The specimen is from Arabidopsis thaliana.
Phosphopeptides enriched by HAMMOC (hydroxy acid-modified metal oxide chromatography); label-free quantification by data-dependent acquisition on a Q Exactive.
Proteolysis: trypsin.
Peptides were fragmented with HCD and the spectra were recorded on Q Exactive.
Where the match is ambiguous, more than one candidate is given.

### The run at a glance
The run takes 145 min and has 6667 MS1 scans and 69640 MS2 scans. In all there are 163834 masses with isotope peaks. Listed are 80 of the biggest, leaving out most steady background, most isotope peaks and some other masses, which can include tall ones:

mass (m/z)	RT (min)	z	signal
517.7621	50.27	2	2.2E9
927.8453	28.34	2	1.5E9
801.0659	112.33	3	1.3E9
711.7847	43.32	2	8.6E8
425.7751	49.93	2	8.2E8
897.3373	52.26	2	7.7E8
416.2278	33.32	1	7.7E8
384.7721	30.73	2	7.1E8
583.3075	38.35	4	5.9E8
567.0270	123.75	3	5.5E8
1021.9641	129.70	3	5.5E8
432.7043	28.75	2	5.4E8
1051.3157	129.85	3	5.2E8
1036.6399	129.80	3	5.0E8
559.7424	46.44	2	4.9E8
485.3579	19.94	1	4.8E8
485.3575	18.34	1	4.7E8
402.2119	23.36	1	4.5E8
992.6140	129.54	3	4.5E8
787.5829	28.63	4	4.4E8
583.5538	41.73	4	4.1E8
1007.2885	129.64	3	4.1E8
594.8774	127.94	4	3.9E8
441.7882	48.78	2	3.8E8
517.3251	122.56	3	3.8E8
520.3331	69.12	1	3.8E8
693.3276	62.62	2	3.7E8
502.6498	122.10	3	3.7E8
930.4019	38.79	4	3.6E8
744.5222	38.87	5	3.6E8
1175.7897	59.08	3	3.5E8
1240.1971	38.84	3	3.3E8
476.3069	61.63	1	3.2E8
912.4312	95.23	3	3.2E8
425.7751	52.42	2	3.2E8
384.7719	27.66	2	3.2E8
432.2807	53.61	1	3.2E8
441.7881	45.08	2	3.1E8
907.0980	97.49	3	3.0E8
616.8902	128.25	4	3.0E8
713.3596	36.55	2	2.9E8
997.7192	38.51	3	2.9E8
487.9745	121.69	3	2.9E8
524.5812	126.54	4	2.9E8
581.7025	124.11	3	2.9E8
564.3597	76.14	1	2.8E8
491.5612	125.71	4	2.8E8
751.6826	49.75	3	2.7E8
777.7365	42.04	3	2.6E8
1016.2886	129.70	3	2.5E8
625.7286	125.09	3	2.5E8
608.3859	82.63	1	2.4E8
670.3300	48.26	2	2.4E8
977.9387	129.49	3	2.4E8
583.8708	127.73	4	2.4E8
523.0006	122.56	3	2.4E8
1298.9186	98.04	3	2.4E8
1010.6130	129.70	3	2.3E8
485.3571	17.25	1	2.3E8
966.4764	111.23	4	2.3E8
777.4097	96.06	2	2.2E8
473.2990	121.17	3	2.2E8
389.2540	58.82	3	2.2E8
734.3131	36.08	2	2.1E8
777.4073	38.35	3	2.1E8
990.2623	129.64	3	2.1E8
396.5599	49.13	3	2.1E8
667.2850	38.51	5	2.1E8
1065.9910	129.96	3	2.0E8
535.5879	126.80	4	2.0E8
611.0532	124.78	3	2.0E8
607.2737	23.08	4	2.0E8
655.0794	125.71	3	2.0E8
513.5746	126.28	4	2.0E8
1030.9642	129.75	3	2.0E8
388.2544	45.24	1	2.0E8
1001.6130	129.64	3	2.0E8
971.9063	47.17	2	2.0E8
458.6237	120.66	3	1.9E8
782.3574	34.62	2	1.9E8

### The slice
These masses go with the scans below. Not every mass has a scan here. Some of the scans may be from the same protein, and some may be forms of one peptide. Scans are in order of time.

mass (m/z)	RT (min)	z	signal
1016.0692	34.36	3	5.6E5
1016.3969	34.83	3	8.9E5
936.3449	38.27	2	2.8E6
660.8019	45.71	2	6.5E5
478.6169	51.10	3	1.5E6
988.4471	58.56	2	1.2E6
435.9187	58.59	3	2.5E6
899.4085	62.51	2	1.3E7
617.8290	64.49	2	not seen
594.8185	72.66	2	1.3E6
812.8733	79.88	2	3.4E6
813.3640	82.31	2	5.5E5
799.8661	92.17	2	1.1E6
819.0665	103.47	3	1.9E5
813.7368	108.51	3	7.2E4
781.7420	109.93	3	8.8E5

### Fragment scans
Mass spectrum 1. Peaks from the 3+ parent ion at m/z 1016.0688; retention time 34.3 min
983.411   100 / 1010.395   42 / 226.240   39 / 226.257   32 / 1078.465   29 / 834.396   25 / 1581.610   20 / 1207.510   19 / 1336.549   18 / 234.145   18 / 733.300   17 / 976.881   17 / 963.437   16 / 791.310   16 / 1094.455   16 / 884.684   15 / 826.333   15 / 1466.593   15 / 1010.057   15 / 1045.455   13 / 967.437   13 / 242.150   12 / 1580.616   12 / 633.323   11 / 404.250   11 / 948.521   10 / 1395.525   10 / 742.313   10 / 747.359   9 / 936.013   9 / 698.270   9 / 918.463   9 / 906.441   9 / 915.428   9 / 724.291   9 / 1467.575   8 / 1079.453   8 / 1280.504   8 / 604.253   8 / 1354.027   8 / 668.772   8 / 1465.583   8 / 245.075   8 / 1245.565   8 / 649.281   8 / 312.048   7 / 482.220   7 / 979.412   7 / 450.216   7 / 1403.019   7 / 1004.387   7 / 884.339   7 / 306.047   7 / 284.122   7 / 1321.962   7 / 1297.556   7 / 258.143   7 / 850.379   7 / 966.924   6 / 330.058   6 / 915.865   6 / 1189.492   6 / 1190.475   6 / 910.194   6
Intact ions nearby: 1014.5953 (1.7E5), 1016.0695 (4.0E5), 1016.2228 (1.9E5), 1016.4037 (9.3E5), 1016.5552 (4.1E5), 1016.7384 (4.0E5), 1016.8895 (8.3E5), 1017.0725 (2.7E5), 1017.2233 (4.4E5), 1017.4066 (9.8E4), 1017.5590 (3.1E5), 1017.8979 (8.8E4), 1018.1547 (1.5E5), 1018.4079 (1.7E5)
ID: IQGLRS[Phospho]DEDGEDADEEEDESNGGDKEK, probability 99%
From: CLP protease regulatory subunit CLPX2, mitochondrial (CLPX2, F4K7F6)
Annotation: 242.150 b2 | 245.075 int. DE | 258.143 y2-H2O | 404.250 y3 | 482.220 y9++ | 604.253 y11++ | 633.323 y6 | 649.281 b12-H3PO4++ | 668.772 y12++ | 698.270 b12++ | 724.291 y13-H2O++ | 733.300 y13++ | 742.313 b14-H3PO4++ | 747.359 y7 | 791.310 b14++ | 826.333 y15++ | 834.396 y8 | 850.379 b7 | 963.437 y9 | 976.881 y18++ | 979.412 b8 | 983.411 prec-H3PO4+++ | 1010.057 prec-H2O+++ | 1010.395 prec-NH3+++ | 1078.465 y10 | 1094.455 b9 | 1189.492 y11-H2O | 1190.475 y11-NH3 | 1207.510 y11 | 1280.504 b11 | 1297.556 b12-H3PO4 | 1321.962 b24++ | 1336.549 y12 | 1354.027 y25-H3PO4++ | 1395.525 b12 | 1403.019 y25++ | 1465.583 y13 | 1466.593 b13 | 1580.616 y14 | 1581.610 b14

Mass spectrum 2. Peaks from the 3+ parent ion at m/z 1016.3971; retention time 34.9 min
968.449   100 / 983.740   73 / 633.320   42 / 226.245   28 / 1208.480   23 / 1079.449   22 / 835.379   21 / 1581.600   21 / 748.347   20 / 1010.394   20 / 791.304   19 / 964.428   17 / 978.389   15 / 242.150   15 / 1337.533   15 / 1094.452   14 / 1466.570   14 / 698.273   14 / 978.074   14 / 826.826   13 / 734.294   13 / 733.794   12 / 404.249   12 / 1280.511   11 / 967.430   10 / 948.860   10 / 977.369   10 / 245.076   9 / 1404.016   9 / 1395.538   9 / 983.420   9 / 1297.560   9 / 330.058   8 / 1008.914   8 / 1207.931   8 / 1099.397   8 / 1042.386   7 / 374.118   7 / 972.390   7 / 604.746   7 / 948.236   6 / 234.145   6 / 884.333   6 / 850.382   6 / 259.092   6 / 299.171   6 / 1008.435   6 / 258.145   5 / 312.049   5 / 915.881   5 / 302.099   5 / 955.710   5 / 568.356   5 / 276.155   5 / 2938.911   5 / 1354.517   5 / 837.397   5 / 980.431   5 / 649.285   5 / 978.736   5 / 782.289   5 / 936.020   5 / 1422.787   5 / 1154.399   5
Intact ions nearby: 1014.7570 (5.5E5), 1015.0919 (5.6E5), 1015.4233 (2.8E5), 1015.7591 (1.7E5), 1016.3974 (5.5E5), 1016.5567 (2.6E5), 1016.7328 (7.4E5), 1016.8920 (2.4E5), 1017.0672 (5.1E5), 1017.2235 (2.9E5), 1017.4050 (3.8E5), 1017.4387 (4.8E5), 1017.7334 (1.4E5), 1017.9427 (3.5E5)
Against scan 1, the neutral mass is about 0.98 Da heavier. Recurring here: that scan's b11, b12, b12++, b13, b14, b14++, y3 and y6. Moved by the same mass: that scan's y7 to 748.347, y8 to 835.379, y9 to 964.428, y10 to 1079.449, y11 to 1208.480.
ID: IQGLRS[Phospho]DEDGEDADEEEDESN[Deamidated]GGDKEK, probability 90%
From: CLP protease regulatory subunit CLPX2, mitochondrial (CLPX2, F4K7F6)
Annotation: 242.150 b2 | 245.076 int. DE | 258.145 y2-H2O | 259.092 int. EE | 276.155 y2 | 299.171 b3 | 302.099 int. EDG | 374.118 int. DEE | 404.249 y3 | 568.356 b5 | 604.746 y11++ | 633.320 y6 | 649.285 b12-H3PO4++ | 698.273 b12++ | 733.794 b13++ | 734.294 b13++ M+1 | 748.347 y7 | 791.304 b14++ | 826.826 y15++ | 835.379 y8 | 850.382 b7 | 884.333 y16++ | 936.020 y25+++ | 948.860 y17++ | 964.428 y9 | 977.369 y18++ | 983.740 prec-H3PO4+++ | 1010.394 prec-H2O+++ | 1042.386 b18++ | 1079.449 y10 | 1094.452 b9 | 1099.397 y20++ | 1207.931 b21++ | 1208.480 y11 | 1280.511 b11 | 1297.560 b12-H3PO4 | 1337.533 y12 | 1354.517 y25-H3PO4++ | 1395.538 b12 | 1466.570 b13 | 1581.600 b14

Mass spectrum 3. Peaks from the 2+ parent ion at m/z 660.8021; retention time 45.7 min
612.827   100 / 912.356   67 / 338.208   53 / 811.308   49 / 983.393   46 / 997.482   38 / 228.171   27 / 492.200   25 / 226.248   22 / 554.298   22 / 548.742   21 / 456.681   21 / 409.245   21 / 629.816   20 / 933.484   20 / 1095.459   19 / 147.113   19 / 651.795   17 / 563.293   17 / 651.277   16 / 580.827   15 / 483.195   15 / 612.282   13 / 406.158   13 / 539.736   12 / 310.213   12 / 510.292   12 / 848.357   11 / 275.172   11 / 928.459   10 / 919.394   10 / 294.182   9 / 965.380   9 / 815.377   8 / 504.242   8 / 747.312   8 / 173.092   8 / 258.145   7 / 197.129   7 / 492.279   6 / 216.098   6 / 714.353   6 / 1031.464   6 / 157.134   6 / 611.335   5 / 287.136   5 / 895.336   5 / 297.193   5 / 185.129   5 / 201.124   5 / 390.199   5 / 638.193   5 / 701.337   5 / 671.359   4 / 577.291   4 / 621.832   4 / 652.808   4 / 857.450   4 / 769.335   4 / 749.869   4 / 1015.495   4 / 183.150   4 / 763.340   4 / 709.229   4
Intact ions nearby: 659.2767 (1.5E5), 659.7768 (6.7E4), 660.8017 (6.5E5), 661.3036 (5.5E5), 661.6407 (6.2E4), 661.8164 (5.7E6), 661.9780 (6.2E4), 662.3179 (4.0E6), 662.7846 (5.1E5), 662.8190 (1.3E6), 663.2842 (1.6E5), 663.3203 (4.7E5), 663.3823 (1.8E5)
ID: [Gln->pyro-Glu]-QIIATC[Carbamidomethyl]M[Oxidation]NDQK, probability 99%
From: Elongation factor 2 (LOS1, Q9ASR1)
Annotation: 147.113 y1 | 157.134 int. IA-CO | 173.092 int. AT | 185.129 int. IA | 197.129 a2 | 258.145 y2-NH3 | 275.172 y2 | 310.213 a3 | 338.208 b3 | 390.199 y3 | 406.158 y6++ | 409.245 b4 | 456.681 y7++ | 483.195 y8-H2O++ | 492.200 y8++ | 492.279 b5-H2O | 504.242 y4 | 510.292 b5 | 539.736 y9-H2O++ | 548.742 y9++ | 651.277 y5 | 651.795 prec-H2O++ | 747.312 y6-CH4SO | 811.308 y6 | 848.357 y7-CH4SO | 895.336 y7-NH3 | 912.356 y7 | 919.394 y8-CH4SO | 965.380 y8-H2O | 983.393 y8

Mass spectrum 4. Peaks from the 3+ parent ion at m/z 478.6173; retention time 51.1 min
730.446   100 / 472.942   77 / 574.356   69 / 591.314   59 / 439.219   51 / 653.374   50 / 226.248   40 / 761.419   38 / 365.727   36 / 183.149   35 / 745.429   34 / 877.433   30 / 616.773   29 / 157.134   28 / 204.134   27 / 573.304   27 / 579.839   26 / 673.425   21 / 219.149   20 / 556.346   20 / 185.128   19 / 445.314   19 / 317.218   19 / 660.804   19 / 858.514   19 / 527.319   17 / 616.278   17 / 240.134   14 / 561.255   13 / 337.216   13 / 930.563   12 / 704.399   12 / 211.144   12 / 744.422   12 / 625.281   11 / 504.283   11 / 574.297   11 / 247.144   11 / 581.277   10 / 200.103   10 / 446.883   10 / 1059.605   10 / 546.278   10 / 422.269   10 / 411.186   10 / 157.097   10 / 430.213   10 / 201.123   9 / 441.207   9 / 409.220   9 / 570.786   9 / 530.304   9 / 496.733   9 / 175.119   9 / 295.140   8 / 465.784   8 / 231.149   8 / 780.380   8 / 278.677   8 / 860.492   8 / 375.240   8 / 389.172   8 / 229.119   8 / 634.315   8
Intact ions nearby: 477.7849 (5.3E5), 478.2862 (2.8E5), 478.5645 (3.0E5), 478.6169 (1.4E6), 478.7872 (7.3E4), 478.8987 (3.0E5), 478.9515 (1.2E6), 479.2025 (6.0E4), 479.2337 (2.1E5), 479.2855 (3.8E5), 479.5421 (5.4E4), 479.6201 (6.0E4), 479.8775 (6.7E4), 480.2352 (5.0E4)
ID: KFVESLGVEKIGK, probability 99%
From: Ribulose bisphosphate carboxylase/oxygenase activase, chloroplastic (RCA, P10896)
Annotation: 157.097 int. GV | 201.123 int. SL | 204.134 y2 | 219.149 int. FV-CO | 229.119 int. VE | 247.144 int. FV | 278.677 y5-H2O++ | 317.218 y3 | 337.216 y6++ | 365.727 y7++ | 375.240 b3 | 422.269 y8++ | 445.314 y4 | 465.784 y9++ | 472.942 prec-NH3+++ | 504.283 b4 | 530.304 y10++ | 556.346 y5-H2O | 573.304 b5-H2O | 574.356 y5 | 579.839 y11++ | 591.314 b5 | 653.374 y12++ | 673.425 y6 | 704.399 b6 | 730.446 y7 | 761.419 b7 | 860.492 b8 | 930.563 y9 | 1059.605 y10

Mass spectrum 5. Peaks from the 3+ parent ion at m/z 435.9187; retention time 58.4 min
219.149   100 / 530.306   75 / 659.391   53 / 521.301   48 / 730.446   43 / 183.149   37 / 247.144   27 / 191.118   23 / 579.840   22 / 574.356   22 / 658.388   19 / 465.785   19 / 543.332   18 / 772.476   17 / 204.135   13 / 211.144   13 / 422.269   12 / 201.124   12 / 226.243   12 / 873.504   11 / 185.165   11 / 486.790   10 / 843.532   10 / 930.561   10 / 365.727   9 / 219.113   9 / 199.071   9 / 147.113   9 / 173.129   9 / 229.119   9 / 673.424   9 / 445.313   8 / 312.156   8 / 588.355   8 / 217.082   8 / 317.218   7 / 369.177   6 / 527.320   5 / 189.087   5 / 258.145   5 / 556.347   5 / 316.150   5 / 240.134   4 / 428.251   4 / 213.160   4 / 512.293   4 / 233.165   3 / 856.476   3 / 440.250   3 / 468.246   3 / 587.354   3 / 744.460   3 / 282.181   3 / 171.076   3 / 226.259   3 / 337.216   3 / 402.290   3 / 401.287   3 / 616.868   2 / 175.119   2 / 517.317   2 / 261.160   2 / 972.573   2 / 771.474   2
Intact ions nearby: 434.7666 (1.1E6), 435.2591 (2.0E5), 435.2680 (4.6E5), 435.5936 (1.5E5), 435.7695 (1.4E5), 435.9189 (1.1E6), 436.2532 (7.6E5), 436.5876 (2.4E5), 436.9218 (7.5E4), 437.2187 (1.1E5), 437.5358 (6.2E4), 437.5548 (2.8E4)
Compared with scan 4, this peptide measures about 128.10 Da lighter. Recurring here: that scan's y6++, y7, y7++, y8++, y9, y9++, y10++ and y11++. Moved by the same mass: scan 4's b3 to 247.144 (b2 here).
ID: FVESLGVEKIGK, probability 99%
From: Ribulose bisphosphate carboxylase/oxygenase activase, chloroplastic (RCA, P10896)
Annotation: 147.113 y1 | 173.129 int. SL-CO | 189.087 int. ES-CO | 199.071 int. ES-H2O | 201.124 int. SL | 204.135 y2 | 217.082 int. ES | 219.149 a2 | 229.119 int. VE | 240.134 int. EK-H2O | 247.144 b2 | 258.145 int. EK | 316.150 int. VES | 317.218 y3 | 337.216 y6++ | 365.727 y7++ | 422.269 y8++ | 428.251 int. EKIG | 445.313 y4 | 465.785 y9++ | 521.301 y10-H2O++ | 530.306 y10++ | 556.347 y5-H2O | 574.356 y5 | 579.840 y11++ | 673.424 y6 | 730.446 y7 | 843.532 y8 | 930.561 y9

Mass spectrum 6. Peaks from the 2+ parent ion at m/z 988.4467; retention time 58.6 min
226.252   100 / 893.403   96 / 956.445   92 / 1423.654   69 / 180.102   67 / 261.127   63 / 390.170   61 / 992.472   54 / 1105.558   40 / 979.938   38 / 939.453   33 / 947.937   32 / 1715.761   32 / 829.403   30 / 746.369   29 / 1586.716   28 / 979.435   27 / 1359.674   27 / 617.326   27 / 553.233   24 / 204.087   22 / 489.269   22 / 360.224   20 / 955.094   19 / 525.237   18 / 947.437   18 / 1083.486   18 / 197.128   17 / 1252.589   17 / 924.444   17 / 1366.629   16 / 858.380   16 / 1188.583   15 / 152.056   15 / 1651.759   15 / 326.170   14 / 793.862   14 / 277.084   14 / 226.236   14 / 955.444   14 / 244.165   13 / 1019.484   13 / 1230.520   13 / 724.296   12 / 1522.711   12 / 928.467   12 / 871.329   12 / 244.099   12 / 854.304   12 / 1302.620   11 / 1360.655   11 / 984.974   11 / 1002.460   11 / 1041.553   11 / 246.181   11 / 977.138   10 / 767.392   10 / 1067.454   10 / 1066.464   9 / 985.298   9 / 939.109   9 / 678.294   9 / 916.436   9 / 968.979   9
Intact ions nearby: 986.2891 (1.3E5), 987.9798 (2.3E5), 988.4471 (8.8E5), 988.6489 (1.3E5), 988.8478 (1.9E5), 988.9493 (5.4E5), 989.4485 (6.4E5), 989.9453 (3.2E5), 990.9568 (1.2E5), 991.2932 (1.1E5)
ID: LM[Oxidation]EYGNMLVM[Dioxidation]EQENVK, probability 55%; else LM[Oxidation]EYGNM[Dioxidation]LVMEQENVK, probability 30%
The site of the modification is ambiguous.
From: Ribulose bisphosphate carboxylase/oxygenase activase, chloroplastic (RCA, P10896)
Annotation for the leading candidate: 197.128 b2-CH4SO | 246.181 y2 | 261.127 b2 | 326.170 b3-CH4SO | 360.224 y3 | 390.170 b3 | 489.269 y4 | 525.237 a4 | 553.233 b4 | 617.326 y5 | 724.296 b6 | 746.369 y6 | 793.862 y13++ | 858.380 y14++ | 956.445 prec-CH4SO++ | 979.435 prec-H2O++ | 979.938 prec-NH3++ | 1230.520 b10 | 1252.589 y10 | 1366.629 y11 | 1423.654 y12 | 1586.716 y13 | 1715.761 y14

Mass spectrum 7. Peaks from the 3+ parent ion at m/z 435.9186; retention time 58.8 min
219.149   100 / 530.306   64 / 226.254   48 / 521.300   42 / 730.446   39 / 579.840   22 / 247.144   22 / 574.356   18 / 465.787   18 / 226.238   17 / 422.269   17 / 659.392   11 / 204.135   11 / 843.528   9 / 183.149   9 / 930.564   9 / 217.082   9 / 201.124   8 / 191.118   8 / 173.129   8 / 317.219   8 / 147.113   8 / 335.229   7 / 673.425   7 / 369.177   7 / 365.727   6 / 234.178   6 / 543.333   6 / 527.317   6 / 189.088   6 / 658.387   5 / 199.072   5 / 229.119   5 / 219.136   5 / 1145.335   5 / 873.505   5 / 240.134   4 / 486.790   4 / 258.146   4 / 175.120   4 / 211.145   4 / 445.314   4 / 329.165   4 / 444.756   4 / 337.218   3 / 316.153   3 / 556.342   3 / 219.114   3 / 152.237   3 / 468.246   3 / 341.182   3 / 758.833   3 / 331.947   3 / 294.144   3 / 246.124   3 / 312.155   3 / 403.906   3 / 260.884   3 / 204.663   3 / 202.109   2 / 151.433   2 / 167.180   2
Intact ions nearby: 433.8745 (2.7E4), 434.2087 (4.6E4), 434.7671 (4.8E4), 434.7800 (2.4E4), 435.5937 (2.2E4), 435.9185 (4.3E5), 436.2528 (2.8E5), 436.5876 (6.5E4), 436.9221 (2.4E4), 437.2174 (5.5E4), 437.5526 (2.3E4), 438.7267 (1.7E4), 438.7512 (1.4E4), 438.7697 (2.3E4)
The same precursor as scan 5 and at about the same time. Recurring here: that scan's y7, y7++, y8, y8++, y9, y9++, y10++ and y11++.
ID: FVESLGVEKIGK, probability 99%
From: Ribulose bisphosphate carboxylase/oxygenase activase, chloroplastic (RCA, P10896)
Annotation: 147.113 y1 | 173.129 int. SL-CO | 189.088 int. ES-CO | 199.072 int. ES-H2O | 201.124 int. SL | 204.135 y2 | 217.082 int. ES | 219.149 a2 | 229.119 int. VE | 240.134 int. EK-H2O | 247.144 b2 | 258.146 int. EK | 316.153 int. VES | 317.219 y3 | 337.218 y6++ | 365.727 y7++ | 422.269 y8++ | 445.314 y4 | 465.787 y9++ | 521.300 y10-H2O++ | 530.306 y10++ | 556.342 y5-H2O | 574.356 y5 | 579.840 y11++ | 673.425 y6 | 730.446 y7 | 843.528 y8 | 930.564 y9

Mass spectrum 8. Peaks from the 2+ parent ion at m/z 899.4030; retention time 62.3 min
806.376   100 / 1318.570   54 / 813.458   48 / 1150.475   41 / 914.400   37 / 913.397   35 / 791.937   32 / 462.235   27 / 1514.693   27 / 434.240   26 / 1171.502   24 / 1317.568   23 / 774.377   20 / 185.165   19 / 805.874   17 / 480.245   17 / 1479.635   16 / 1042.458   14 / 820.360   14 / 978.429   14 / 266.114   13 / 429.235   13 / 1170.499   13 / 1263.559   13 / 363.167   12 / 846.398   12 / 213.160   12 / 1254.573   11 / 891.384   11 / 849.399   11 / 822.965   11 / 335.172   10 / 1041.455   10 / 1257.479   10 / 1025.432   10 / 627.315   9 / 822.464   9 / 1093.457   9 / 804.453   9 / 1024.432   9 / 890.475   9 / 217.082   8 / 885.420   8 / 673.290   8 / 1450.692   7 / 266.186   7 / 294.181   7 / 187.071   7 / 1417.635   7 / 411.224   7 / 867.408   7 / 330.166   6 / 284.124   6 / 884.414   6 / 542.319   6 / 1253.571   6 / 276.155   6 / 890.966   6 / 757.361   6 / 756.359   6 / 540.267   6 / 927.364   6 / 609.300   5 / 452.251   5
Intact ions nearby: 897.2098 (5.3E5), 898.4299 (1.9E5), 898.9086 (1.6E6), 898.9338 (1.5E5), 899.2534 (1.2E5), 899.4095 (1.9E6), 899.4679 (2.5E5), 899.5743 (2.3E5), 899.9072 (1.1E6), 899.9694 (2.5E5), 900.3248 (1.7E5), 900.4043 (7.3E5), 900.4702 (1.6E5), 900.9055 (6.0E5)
ID: EGPPVFEQPEM[Oxidation]TYEK as its M+1 isotope, probability 85%; else EGPPVFEQ[Deamidated]PEM[Oxidation]TYEK, probability 5%
A deamidated peptide is hard to tell from a heavier isotope of the unmodified one.
From: Ribulose bisphosphate carboxylase/oxygenase activase, chloroplastic (RCA, P10896)
Annotation for the leading candidate: 187.071 b2 | 266.114 b3-H2O | 276.155 y2 | 284.124 b3 | 294.181 int. PPV | 363.167 b4-H2O | 452.251 a5 | 462.235 b5-H2O | 480.245 b5 | 540.267 y4 | 609.300 b6-H2O | 627.315 b6 | 756.359 b7 | 757.361 b7 M+1 | 805.874 y13++ | 806.376 y13++ M+1 | 849.399 y7-CH4SO | 884.414 b8 | 885.420 b8 M+1 | 913.397 y7 | 914.400 y7 M+1 | 1024.432 y8-NH3 | 1025.432 y8-NH3 M+1 | 1041.455 y8 | 1042.458 y8 M+1 | 1170.499 y9 | 1171.502 y9 M+1 | 1253.571 y10-CH4SO | 1254.573 y10-CH4SO M+1 | 1317.568 y10 | 1318.570 y10 M+1

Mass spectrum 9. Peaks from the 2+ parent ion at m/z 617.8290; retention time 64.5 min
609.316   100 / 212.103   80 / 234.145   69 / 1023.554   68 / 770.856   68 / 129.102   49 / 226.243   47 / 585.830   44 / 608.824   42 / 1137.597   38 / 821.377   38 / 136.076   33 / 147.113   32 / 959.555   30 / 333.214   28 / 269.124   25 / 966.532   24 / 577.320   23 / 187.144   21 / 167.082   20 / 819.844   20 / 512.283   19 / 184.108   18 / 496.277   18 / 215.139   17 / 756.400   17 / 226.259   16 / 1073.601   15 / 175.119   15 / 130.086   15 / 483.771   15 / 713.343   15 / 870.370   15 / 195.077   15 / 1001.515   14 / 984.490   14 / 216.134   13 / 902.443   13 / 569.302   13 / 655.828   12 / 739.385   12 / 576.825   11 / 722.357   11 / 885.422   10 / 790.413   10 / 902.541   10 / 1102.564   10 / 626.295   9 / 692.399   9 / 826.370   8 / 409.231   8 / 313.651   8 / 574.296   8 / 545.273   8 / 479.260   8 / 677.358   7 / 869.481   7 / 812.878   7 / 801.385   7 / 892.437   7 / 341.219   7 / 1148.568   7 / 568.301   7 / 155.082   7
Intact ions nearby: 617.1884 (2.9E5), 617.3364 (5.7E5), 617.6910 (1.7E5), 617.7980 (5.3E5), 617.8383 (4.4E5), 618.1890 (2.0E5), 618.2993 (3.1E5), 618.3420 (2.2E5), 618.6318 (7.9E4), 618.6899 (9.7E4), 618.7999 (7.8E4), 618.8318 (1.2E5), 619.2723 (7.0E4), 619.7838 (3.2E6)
ID: PNGPLM[Oxidation]LYVSK, probability 99%
From: Elongation factor 2 (LOS1, Q9ASR1)
Annotation: 129.102 y1-H2O | 130.086 y1-NH3 | 136.076 immonium Y | 147.113 y1 | 155.082 int. GP | 184.108 a2 | 195.077 b2-NH3 | 212.103 b2 | 216.134 y2-H2O | 234.145 y2 | 269.124 b3 | 333.214 y3 | 479.260 b5 | 483.771 y8++ | 496.277 y4 | 512.283 y9++ | 569.302 y10++ | 585.830 prec-CH4SO++ | 608.824 prec-H2O++ | 609.316 prec-NH3++ | 626.295 b6 | 692.399 y6-CH4SO | 722.357 b7-NH3 | 739.385 b7 | 756.400 y6 | 869.481 y7 | 885.422 b8-NH3 | 902.443 b8 | 902.541 y8-CH4SO | 959.555 y9-CH4SO | 966.532 y8 | 984.490 b9-NH3 | 1001.515 b9 | 1023.554 y9 | 1073.601 y10-CH4SO | 1137.597 y10

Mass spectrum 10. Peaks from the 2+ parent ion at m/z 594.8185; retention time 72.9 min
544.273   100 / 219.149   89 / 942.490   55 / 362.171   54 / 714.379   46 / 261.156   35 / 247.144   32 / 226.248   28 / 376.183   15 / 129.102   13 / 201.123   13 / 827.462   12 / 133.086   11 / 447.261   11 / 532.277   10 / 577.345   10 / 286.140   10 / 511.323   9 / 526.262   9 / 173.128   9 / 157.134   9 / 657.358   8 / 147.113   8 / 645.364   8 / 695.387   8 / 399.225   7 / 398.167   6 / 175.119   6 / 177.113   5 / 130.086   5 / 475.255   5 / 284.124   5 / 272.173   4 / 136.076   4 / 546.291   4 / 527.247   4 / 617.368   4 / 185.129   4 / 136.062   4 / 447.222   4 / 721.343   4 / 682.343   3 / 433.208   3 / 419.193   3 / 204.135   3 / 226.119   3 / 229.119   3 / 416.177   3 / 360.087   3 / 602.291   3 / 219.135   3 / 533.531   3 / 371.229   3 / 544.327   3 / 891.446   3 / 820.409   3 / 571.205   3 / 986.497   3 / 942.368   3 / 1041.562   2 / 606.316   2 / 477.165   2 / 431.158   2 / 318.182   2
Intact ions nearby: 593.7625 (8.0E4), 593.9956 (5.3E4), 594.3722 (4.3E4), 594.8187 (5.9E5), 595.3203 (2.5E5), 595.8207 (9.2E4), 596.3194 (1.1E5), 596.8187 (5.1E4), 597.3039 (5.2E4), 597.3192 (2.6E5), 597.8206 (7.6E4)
ID: FVDIGIPAN[Deamidated]NK, probability 95%
From: Small ribosomal subunit protein uS2z (RPSaA, Q08682) (or a close relative)
Annotation: 129.102 y1-H2O | 130.086 y1-NH3 | 147.113 y1 | 201.123 int. DI-CO | 219.149 a2 | 229.119 int. DI | 247.144 b2 | 261.156 y2 | 284.124 int. PAN[Deamidated] | 286.140 int. DIG | 362.171 b3 | 376.183 y3 | 398.167 int. PAN[Deamidated]N | 399.225 int. DIGI | 447.222 y4 | 447.261 a4 | 475.255 b4 | 527.247 y5-NH3 | 532.277 b5 | 544.273 y5 | 617.368 a6 | 645.364 b6 | 657.358 y6 | 714.379 y7 | 827.462 y8 | 942.490 y9 | 1041.562 y10

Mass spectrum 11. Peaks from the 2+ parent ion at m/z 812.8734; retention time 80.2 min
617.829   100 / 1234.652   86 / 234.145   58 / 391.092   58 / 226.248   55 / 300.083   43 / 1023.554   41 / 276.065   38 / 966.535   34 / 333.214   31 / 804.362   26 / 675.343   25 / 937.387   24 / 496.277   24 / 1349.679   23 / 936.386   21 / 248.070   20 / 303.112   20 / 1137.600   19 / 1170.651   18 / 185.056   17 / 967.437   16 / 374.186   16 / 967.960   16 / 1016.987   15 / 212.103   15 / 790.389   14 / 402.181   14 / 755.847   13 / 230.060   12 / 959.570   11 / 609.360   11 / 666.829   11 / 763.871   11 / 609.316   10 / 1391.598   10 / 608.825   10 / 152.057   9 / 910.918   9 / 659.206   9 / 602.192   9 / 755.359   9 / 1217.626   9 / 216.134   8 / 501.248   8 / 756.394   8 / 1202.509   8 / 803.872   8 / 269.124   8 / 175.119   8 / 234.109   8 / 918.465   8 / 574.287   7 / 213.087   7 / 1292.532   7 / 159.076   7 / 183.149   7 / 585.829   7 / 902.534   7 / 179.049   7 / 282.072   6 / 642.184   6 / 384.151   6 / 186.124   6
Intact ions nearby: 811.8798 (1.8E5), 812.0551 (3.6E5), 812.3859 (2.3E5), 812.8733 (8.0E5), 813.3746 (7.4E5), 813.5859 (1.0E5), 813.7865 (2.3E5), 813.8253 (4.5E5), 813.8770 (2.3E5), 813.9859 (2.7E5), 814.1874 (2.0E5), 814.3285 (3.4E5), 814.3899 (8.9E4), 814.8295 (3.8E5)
ID: NC[Carbamidomethyl]DPDGPLM[Oxidation]LYVSK, probability 99%
From: Elongation factor 2 (LOS1, Q9ASR1) (or a close relative)
Annotation: 216.134 y2-H2O | 234.145 y2 | 333.214 y3 | 496.277 y4 | 602.192 b5 | 609.316 y11-H2O++ | 609.360 y5 | 642.184 b6-NH3 | 659.206 b6 | 666.829 y12-H2O++ | 755.847 y13++ | 756.394 y6 | 803.872 prec-H2O++ | 804.362 prec-NH3++ | 902.534 y8-CH4SO | 966.535 y8 | 1023.554 y9 | 1217.626 y11-H2O | 1292.532 b11 | 1391.598 b12

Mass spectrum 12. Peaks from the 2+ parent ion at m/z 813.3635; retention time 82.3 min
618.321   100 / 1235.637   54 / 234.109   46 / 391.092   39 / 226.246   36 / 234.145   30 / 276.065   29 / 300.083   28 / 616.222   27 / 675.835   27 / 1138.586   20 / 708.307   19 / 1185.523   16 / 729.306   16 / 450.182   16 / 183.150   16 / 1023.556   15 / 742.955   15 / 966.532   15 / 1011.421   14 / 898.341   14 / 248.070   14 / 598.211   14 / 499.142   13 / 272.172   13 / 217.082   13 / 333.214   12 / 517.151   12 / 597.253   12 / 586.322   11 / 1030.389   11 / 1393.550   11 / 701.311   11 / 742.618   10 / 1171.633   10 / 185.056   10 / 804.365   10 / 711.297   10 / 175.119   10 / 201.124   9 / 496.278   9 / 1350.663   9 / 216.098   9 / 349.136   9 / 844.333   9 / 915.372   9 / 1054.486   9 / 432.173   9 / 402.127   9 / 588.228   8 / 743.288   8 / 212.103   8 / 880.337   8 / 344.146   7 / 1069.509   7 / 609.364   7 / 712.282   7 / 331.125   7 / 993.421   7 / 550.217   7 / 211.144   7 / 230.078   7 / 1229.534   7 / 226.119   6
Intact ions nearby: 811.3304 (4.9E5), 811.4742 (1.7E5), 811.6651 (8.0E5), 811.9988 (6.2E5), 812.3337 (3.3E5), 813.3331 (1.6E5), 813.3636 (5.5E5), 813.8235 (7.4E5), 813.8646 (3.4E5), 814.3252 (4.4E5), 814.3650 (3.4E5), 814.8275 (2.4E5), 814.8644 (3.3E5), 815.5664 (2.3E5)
Against scan 11, this peptide measures about 0.98 Da heavier. The peaks in common include scan 11's y2, y3, y4, y5, y8 and y9.
ID: N[Deamidated]C[Carbamidomethyl]DPDGPLM[Oxidation]LYVSK, probability 99%
From: Elongation factor 2 (LOS1, Q9ASR1) (or a close relative)
Annotation: 234.145 y2 | 248.070 a2 | 276.065 b2 | 333.214 y3 | 391.092 b3 | 496.278 y4 | 586.322 y11-CH4SO++ | 609.364 y5 | 618.321 y11++ | 675.835 y12++ | 804.365 prec-H2O++ | 966.532 y8 | 1023.556 y9 | 1138.586 y10 | 1171.633 y11-CH4SO | 1235.637 y11 | 1350.663 y12

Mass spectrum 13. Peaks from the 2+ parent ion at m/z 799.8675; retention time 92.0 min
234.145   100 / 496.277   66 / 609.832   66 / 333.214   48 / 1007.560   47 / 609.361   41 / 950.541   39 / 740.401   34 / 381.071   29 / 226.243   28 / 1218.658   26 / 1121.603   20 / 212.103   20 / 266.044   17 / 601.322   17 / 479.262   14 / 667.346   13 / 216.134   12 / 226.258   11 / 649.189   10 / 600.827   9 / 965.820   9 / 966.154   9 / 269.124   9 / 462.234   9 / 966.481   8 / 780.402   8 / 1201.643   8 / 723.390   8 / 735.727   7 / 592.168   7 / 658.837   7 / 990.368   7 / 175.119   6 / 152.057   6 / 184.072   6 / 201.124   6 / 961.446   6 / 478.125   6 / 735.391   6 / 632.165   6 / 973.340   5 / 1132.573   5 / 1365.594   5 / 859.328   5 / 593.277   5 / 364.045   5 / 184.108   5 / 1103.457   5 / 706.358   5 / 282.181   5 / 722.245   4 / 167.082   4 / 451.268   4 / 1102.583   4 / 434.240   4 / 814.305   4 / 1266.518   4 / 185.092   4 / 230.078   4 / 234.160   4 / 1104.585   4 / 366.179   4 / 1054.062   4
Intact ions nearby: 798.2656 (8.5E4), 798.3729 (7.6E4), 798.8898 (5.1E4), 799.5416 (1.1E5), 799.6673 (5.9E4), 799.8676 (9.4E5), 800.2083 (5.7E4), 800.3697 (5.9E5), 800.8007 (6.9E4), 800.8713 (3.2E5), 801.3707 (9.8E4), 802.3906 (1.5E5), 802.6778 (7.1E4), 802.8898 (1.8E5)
Against scan 9, this peptide measures about 364.08 Da heavier. Recurring here: that scan's y2, y3 and y4. Moved by the same mass: scan 9's b6 to 990.368 (b9 here), b7 to 1103.457 (b10 here), b8 to 1266.518 (b11 here), b9 to 1365.594 (b12 here).
ID: NC[Trioxidation]DPNGPLMLYVSK, probability 90%
From: Elongation factor 2 (LOS1, Q9ASR1)
Annotation: 184.108 int. PN-CO | 212.103 int. PN | 216.134 y2-H2O | 234.145 y2 | 266.044 b2 | 269.124 int. PNG | 333.214 y3 | 364.045 b3-NH3 | 366.179 int. PNGP | 381.071 b3 | 478.125 b4 | 479.262 int. PNGPL | 496.277 y4 | 592.168 b5 | 600.827 y11-H2O++ | 601.322 y11-NH3++ | 609.361 y5 | 609.832 y11++ | 632.165 b6-NH3 | 649.189 b6 | 658.837 y12-NH3++ | 667.346 y12++ | 740.401 y6 | 859.328 b8 | 950.541 y8 | 973.340 b9-NH3 | 990.368 b9 | 1007.560 y9 | 1103.457 b10 | 1104.585 y10-NH3 | 1121.603 y10 | 1218.658 y11 | 1266.518 b11 | 1365.594 b12

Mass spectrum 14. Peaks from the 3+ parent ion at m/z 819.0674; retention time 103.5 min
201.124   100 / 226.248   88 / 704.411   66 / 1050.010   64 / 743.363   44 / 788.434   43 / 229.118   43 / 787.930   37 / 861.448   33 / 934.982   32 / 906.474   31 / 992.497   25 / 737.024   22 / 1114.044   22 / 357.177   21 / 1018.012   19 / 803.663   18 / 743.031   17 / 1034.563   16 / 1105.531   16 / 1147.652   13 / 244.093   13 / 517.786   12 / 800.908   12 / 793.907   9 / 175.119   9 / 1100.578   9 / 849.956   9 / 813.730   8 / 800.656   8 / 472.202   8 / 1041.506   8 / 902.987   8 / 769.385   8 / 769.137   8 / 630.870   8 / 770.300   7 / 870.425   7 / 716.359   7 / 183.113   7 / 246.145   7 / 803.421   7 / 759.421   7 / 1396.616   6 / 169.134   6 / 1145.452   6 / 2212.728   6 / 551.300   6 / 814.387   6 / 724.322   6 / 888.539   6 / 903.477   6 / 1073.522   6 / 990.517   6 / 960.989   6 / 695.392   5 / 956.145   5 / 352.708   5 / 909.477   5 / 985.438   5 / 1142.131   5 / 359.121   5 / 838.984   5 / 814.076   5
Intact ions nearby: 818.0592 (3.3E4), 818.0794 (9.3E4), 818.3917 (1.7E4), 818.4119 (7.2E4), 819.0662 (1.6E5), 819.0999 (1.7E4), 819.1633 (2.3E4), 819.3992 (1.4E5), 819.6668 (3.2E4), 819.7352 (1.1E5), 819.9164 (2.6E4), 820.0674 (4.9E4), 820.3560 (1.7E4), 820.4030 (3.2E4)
ID: DLQDDFM[Oxidation]GGAEIIKSDPVVSFR, probability 99%
From: Elongation factor 2 (LOS1, Q9ASR1)
Annotation: 175.119 y1 | 201.124 a2 | 229.118 b2 | 244.093 int. QD | 352.708 y6++ | 357.177 b3 | 359.121 int. QDD | 472.202 b4 | 517.786 y9++ | 630.870 y11++ | 695.392 y12++ | 704.411 y6 | 743.031 y20+++ | 743.363 y20+++ M+1 | 759.421 y14++ | 787.930 y15++ | 788.434 y15++ M+1 | 861.448 y16++ | 902.987 y17-CH4SO++ | 906.474 y8 | 934.982 y17++ | 992.497 y18++ | 1018.012 y19-CH4SO++ | 1034.563 y9 | 1041.506 y19-NH3++ | 1050.010 y19++ | 1105.531 y20-NH3++ | 1114.044 y20++ | 1147.652 y10

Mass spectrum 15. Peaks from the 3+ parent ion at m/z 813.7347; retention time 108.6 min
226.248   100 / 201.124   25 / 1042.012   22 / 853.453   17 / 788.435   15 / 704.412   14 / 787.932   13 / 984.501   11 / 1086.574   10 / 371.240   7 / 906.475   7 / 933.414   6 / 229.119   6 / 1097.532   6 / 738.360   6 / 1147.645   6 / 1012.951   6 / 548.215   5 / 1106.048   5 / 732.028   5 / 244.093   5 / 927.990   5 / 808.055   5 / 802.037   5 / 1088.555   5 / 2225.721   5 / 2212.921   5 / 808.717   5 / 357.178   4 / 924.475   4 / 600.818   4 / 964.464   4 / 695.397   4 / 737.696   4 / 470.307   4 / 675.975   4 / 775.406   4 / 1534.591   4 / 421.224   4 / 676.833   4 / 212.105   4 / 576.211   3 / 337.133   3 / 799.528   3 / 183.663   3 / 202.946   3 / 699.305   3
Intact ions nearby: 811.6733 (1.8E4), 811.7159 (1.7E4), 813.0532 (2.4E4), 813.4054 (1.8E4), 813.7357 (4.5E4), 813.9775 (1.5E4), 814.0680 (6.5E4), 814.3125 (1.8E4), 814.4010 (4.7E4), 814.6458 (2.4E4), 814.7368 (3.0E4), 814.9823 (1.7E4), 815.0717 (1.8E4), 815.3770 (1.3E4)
Against scan 14, this peptide measures about 16.00 Da lighter. The peaks in common include that scan's b2, b3, y6, y8, y10, y12++ and y15++. Shifted by that mass, divided by the ion's charge: that scan's y16++ to 853.453, y18++ to 984.501, y19++ to 1042.012, y20++ to 1106.048, y20+++ to 737.696.
ID: DLQDDFMGGAEIIKSDPVVSFR, probability 90%
From: Elongation factor 2 (LOS1, Q9ASR1)
Annotation: 201.124 a2 | 229.119 b2 | 357.178 b3 | 695.397 y12++ | 704.412 y6 | 737.696 y20+++ | 787.932 y15++ | 788.435 y15++ M+1 | 808.055 prec-NH3+++ | 853.453 y16++ | 906.475 y8 | 984.501 y18++ | 1042.012 y19++ | 1097.532 y20-NH3++ | 1106.048 y20++ | 1147.645 y10

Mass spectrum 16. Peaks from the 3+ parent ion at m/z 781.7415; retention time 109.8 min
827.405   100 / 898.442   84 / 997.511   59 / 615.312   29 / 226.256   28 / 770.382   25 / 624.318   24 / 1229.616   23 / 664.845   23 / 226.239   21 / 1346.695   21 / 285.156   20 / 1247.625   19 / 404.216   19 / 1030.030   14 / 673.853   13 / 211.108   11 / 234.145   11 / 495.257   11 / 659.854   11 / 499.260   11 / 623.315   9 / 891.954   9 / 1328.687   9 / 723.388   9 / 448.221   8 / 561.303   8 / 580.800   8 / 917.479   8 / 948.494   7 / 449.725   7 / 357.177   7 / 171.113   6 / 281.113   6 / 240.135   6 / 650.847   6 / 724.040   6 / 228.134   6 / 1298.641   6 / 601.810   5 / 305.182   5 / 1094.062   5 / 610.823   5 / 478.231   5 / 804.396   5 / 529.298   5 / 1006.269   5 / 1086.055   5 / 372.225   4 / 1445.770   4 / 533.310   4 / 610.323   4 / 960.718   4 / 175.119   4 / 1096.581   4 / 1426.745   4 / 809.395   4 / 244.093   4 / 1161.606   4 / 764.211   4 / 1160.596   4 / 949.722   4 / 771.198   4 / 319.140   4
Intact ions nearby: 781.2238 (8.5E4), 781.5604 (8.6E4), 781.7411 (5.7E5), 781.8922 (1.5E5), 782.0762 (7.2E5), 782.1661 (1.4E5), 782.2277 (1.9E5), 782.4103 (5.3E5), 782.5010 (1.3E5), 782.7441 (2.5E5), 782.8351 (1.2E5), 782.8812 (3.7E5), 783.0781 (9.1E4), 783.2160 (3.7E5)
ID: GVQYLNEIKDSVVAGFQW[Trp->Kynurenin]ASK, probability 90%
From: Elongation factor 2 (LOS1, Q9ASR1)
Annotation: 171.113 int. VA | 228.134 int. VQ | 234.145 y2 | 244.093 int. NE | 285.156 b3 | 305.182 y3 | 319.140 int. QW[Trp->Kynurenin] | 357.177 int. LNE | 448.221 b4 | 449.725 y8++ | 478.231 y4-NH3 | 495.257 y4 | 499.260 y9++ | 533.310 a5 | 561.303 b5 | 580.800 b10++ | 615.312 b11-H2O++ | 623.315 y5 | 624.318 b11++ | 664.845 b12-H2O++ | 673.853 b12++ | 723.388 b13++ | 770.382 y6 | 804.396 b7 | 809.395 y7-H2O | 827.405 y7 | 891.954 y16++ | 898.442 y8 | 917.479 b8 | 948.494 y17++ | 997.511 y9 | 1030.030 y18++ | 1094.062 y19++ | 1096.581 y10 | 1160.596 b10 | 1161.606 b10 M+1 | 1229.616 b11-H2O | 1247.625 b11 | 1298.641 y12 | 1328.687 b12-H2O | 1346.695 b12 | 1426.745 y13 | 1445.770 b13

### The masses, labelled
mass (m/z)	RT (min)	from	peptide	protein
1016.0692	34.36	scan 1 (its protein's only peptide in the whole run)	IQGLRS[Phospho]DEDGEDADEEEDESNGGDKEK	CLPX2 (rests on one peptide)
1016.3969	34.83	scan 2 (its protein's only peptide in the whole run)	IQGLRS[Phospho]DEDGEDADEEEDESN[Deamidated]GGDKEK	CLPX2 (rests on one peptide)
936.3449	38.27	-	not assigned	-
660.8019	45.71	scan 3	[Gln->pyro-Glu]-QIIATC[Carbamidomethyl]M[Oxidation]NDQK	LOS1
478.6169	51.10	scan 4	KFVESLGVEKIGK	RCA
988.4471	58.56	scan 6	LM[Oxidation]EYGNMLVM[Dioxidation]EQENVK (site uncertain)	RCA
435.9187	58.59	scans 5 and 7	FVESLGVEKIGK	RCA
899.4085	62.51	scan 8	EGPPVFEQPEM[Oxidation]TYEK as its M+1 isotope	RCA
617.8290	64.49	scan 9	PNGPLM[Oxidation]LYVSK	LOS1
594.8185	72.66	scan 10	FVDIGIPAN[Deamidated]NK	RPSaA (or a close relative)
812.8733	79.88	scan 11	NC[Carbamidomethyl]DPDGPLM[Oxidation]LYVSK	LOS1 (or a close relative)
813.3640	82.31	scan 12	N[Deamidated]C[Carbamidomethyl]DPDGPLM[Oxidation]LYVSK	LOS1 (or a close relative)
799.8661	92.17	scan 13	NC[Trioxidation]DPNGPLMLYVSK	LOS1
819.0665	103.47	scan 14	DLQDDFM[Oxidation]GGAEIIKSDPVVSFR	LOS1
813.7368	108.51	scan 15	DLQDDFMGGAEIIKSDPVVSFR	LOS1
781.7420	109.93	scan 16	GVQYLNEIKDSVVAGFQW[Trp->Kynurenin]ASK	LOS1

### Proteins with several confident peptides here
- Scans 3, 9, 11, 12, 13, 14, 15 and 16: 6 peptides of Elongation factor 2 (LOS1, Q9ASR1). These scans cover residues 281-291, 369-382, 544-565 and 653-673 of its 843 residues. 1 of the peptides could also come from a close relative.
- Scans 4, 5, 6, 7 and 8: 4 peptides of Ribulose bisphosphate carboxylase/oxygenase activase, chloroplastic (RCA, P10896). These scans cover residues 359-371 and 378-408 of its 474 residues.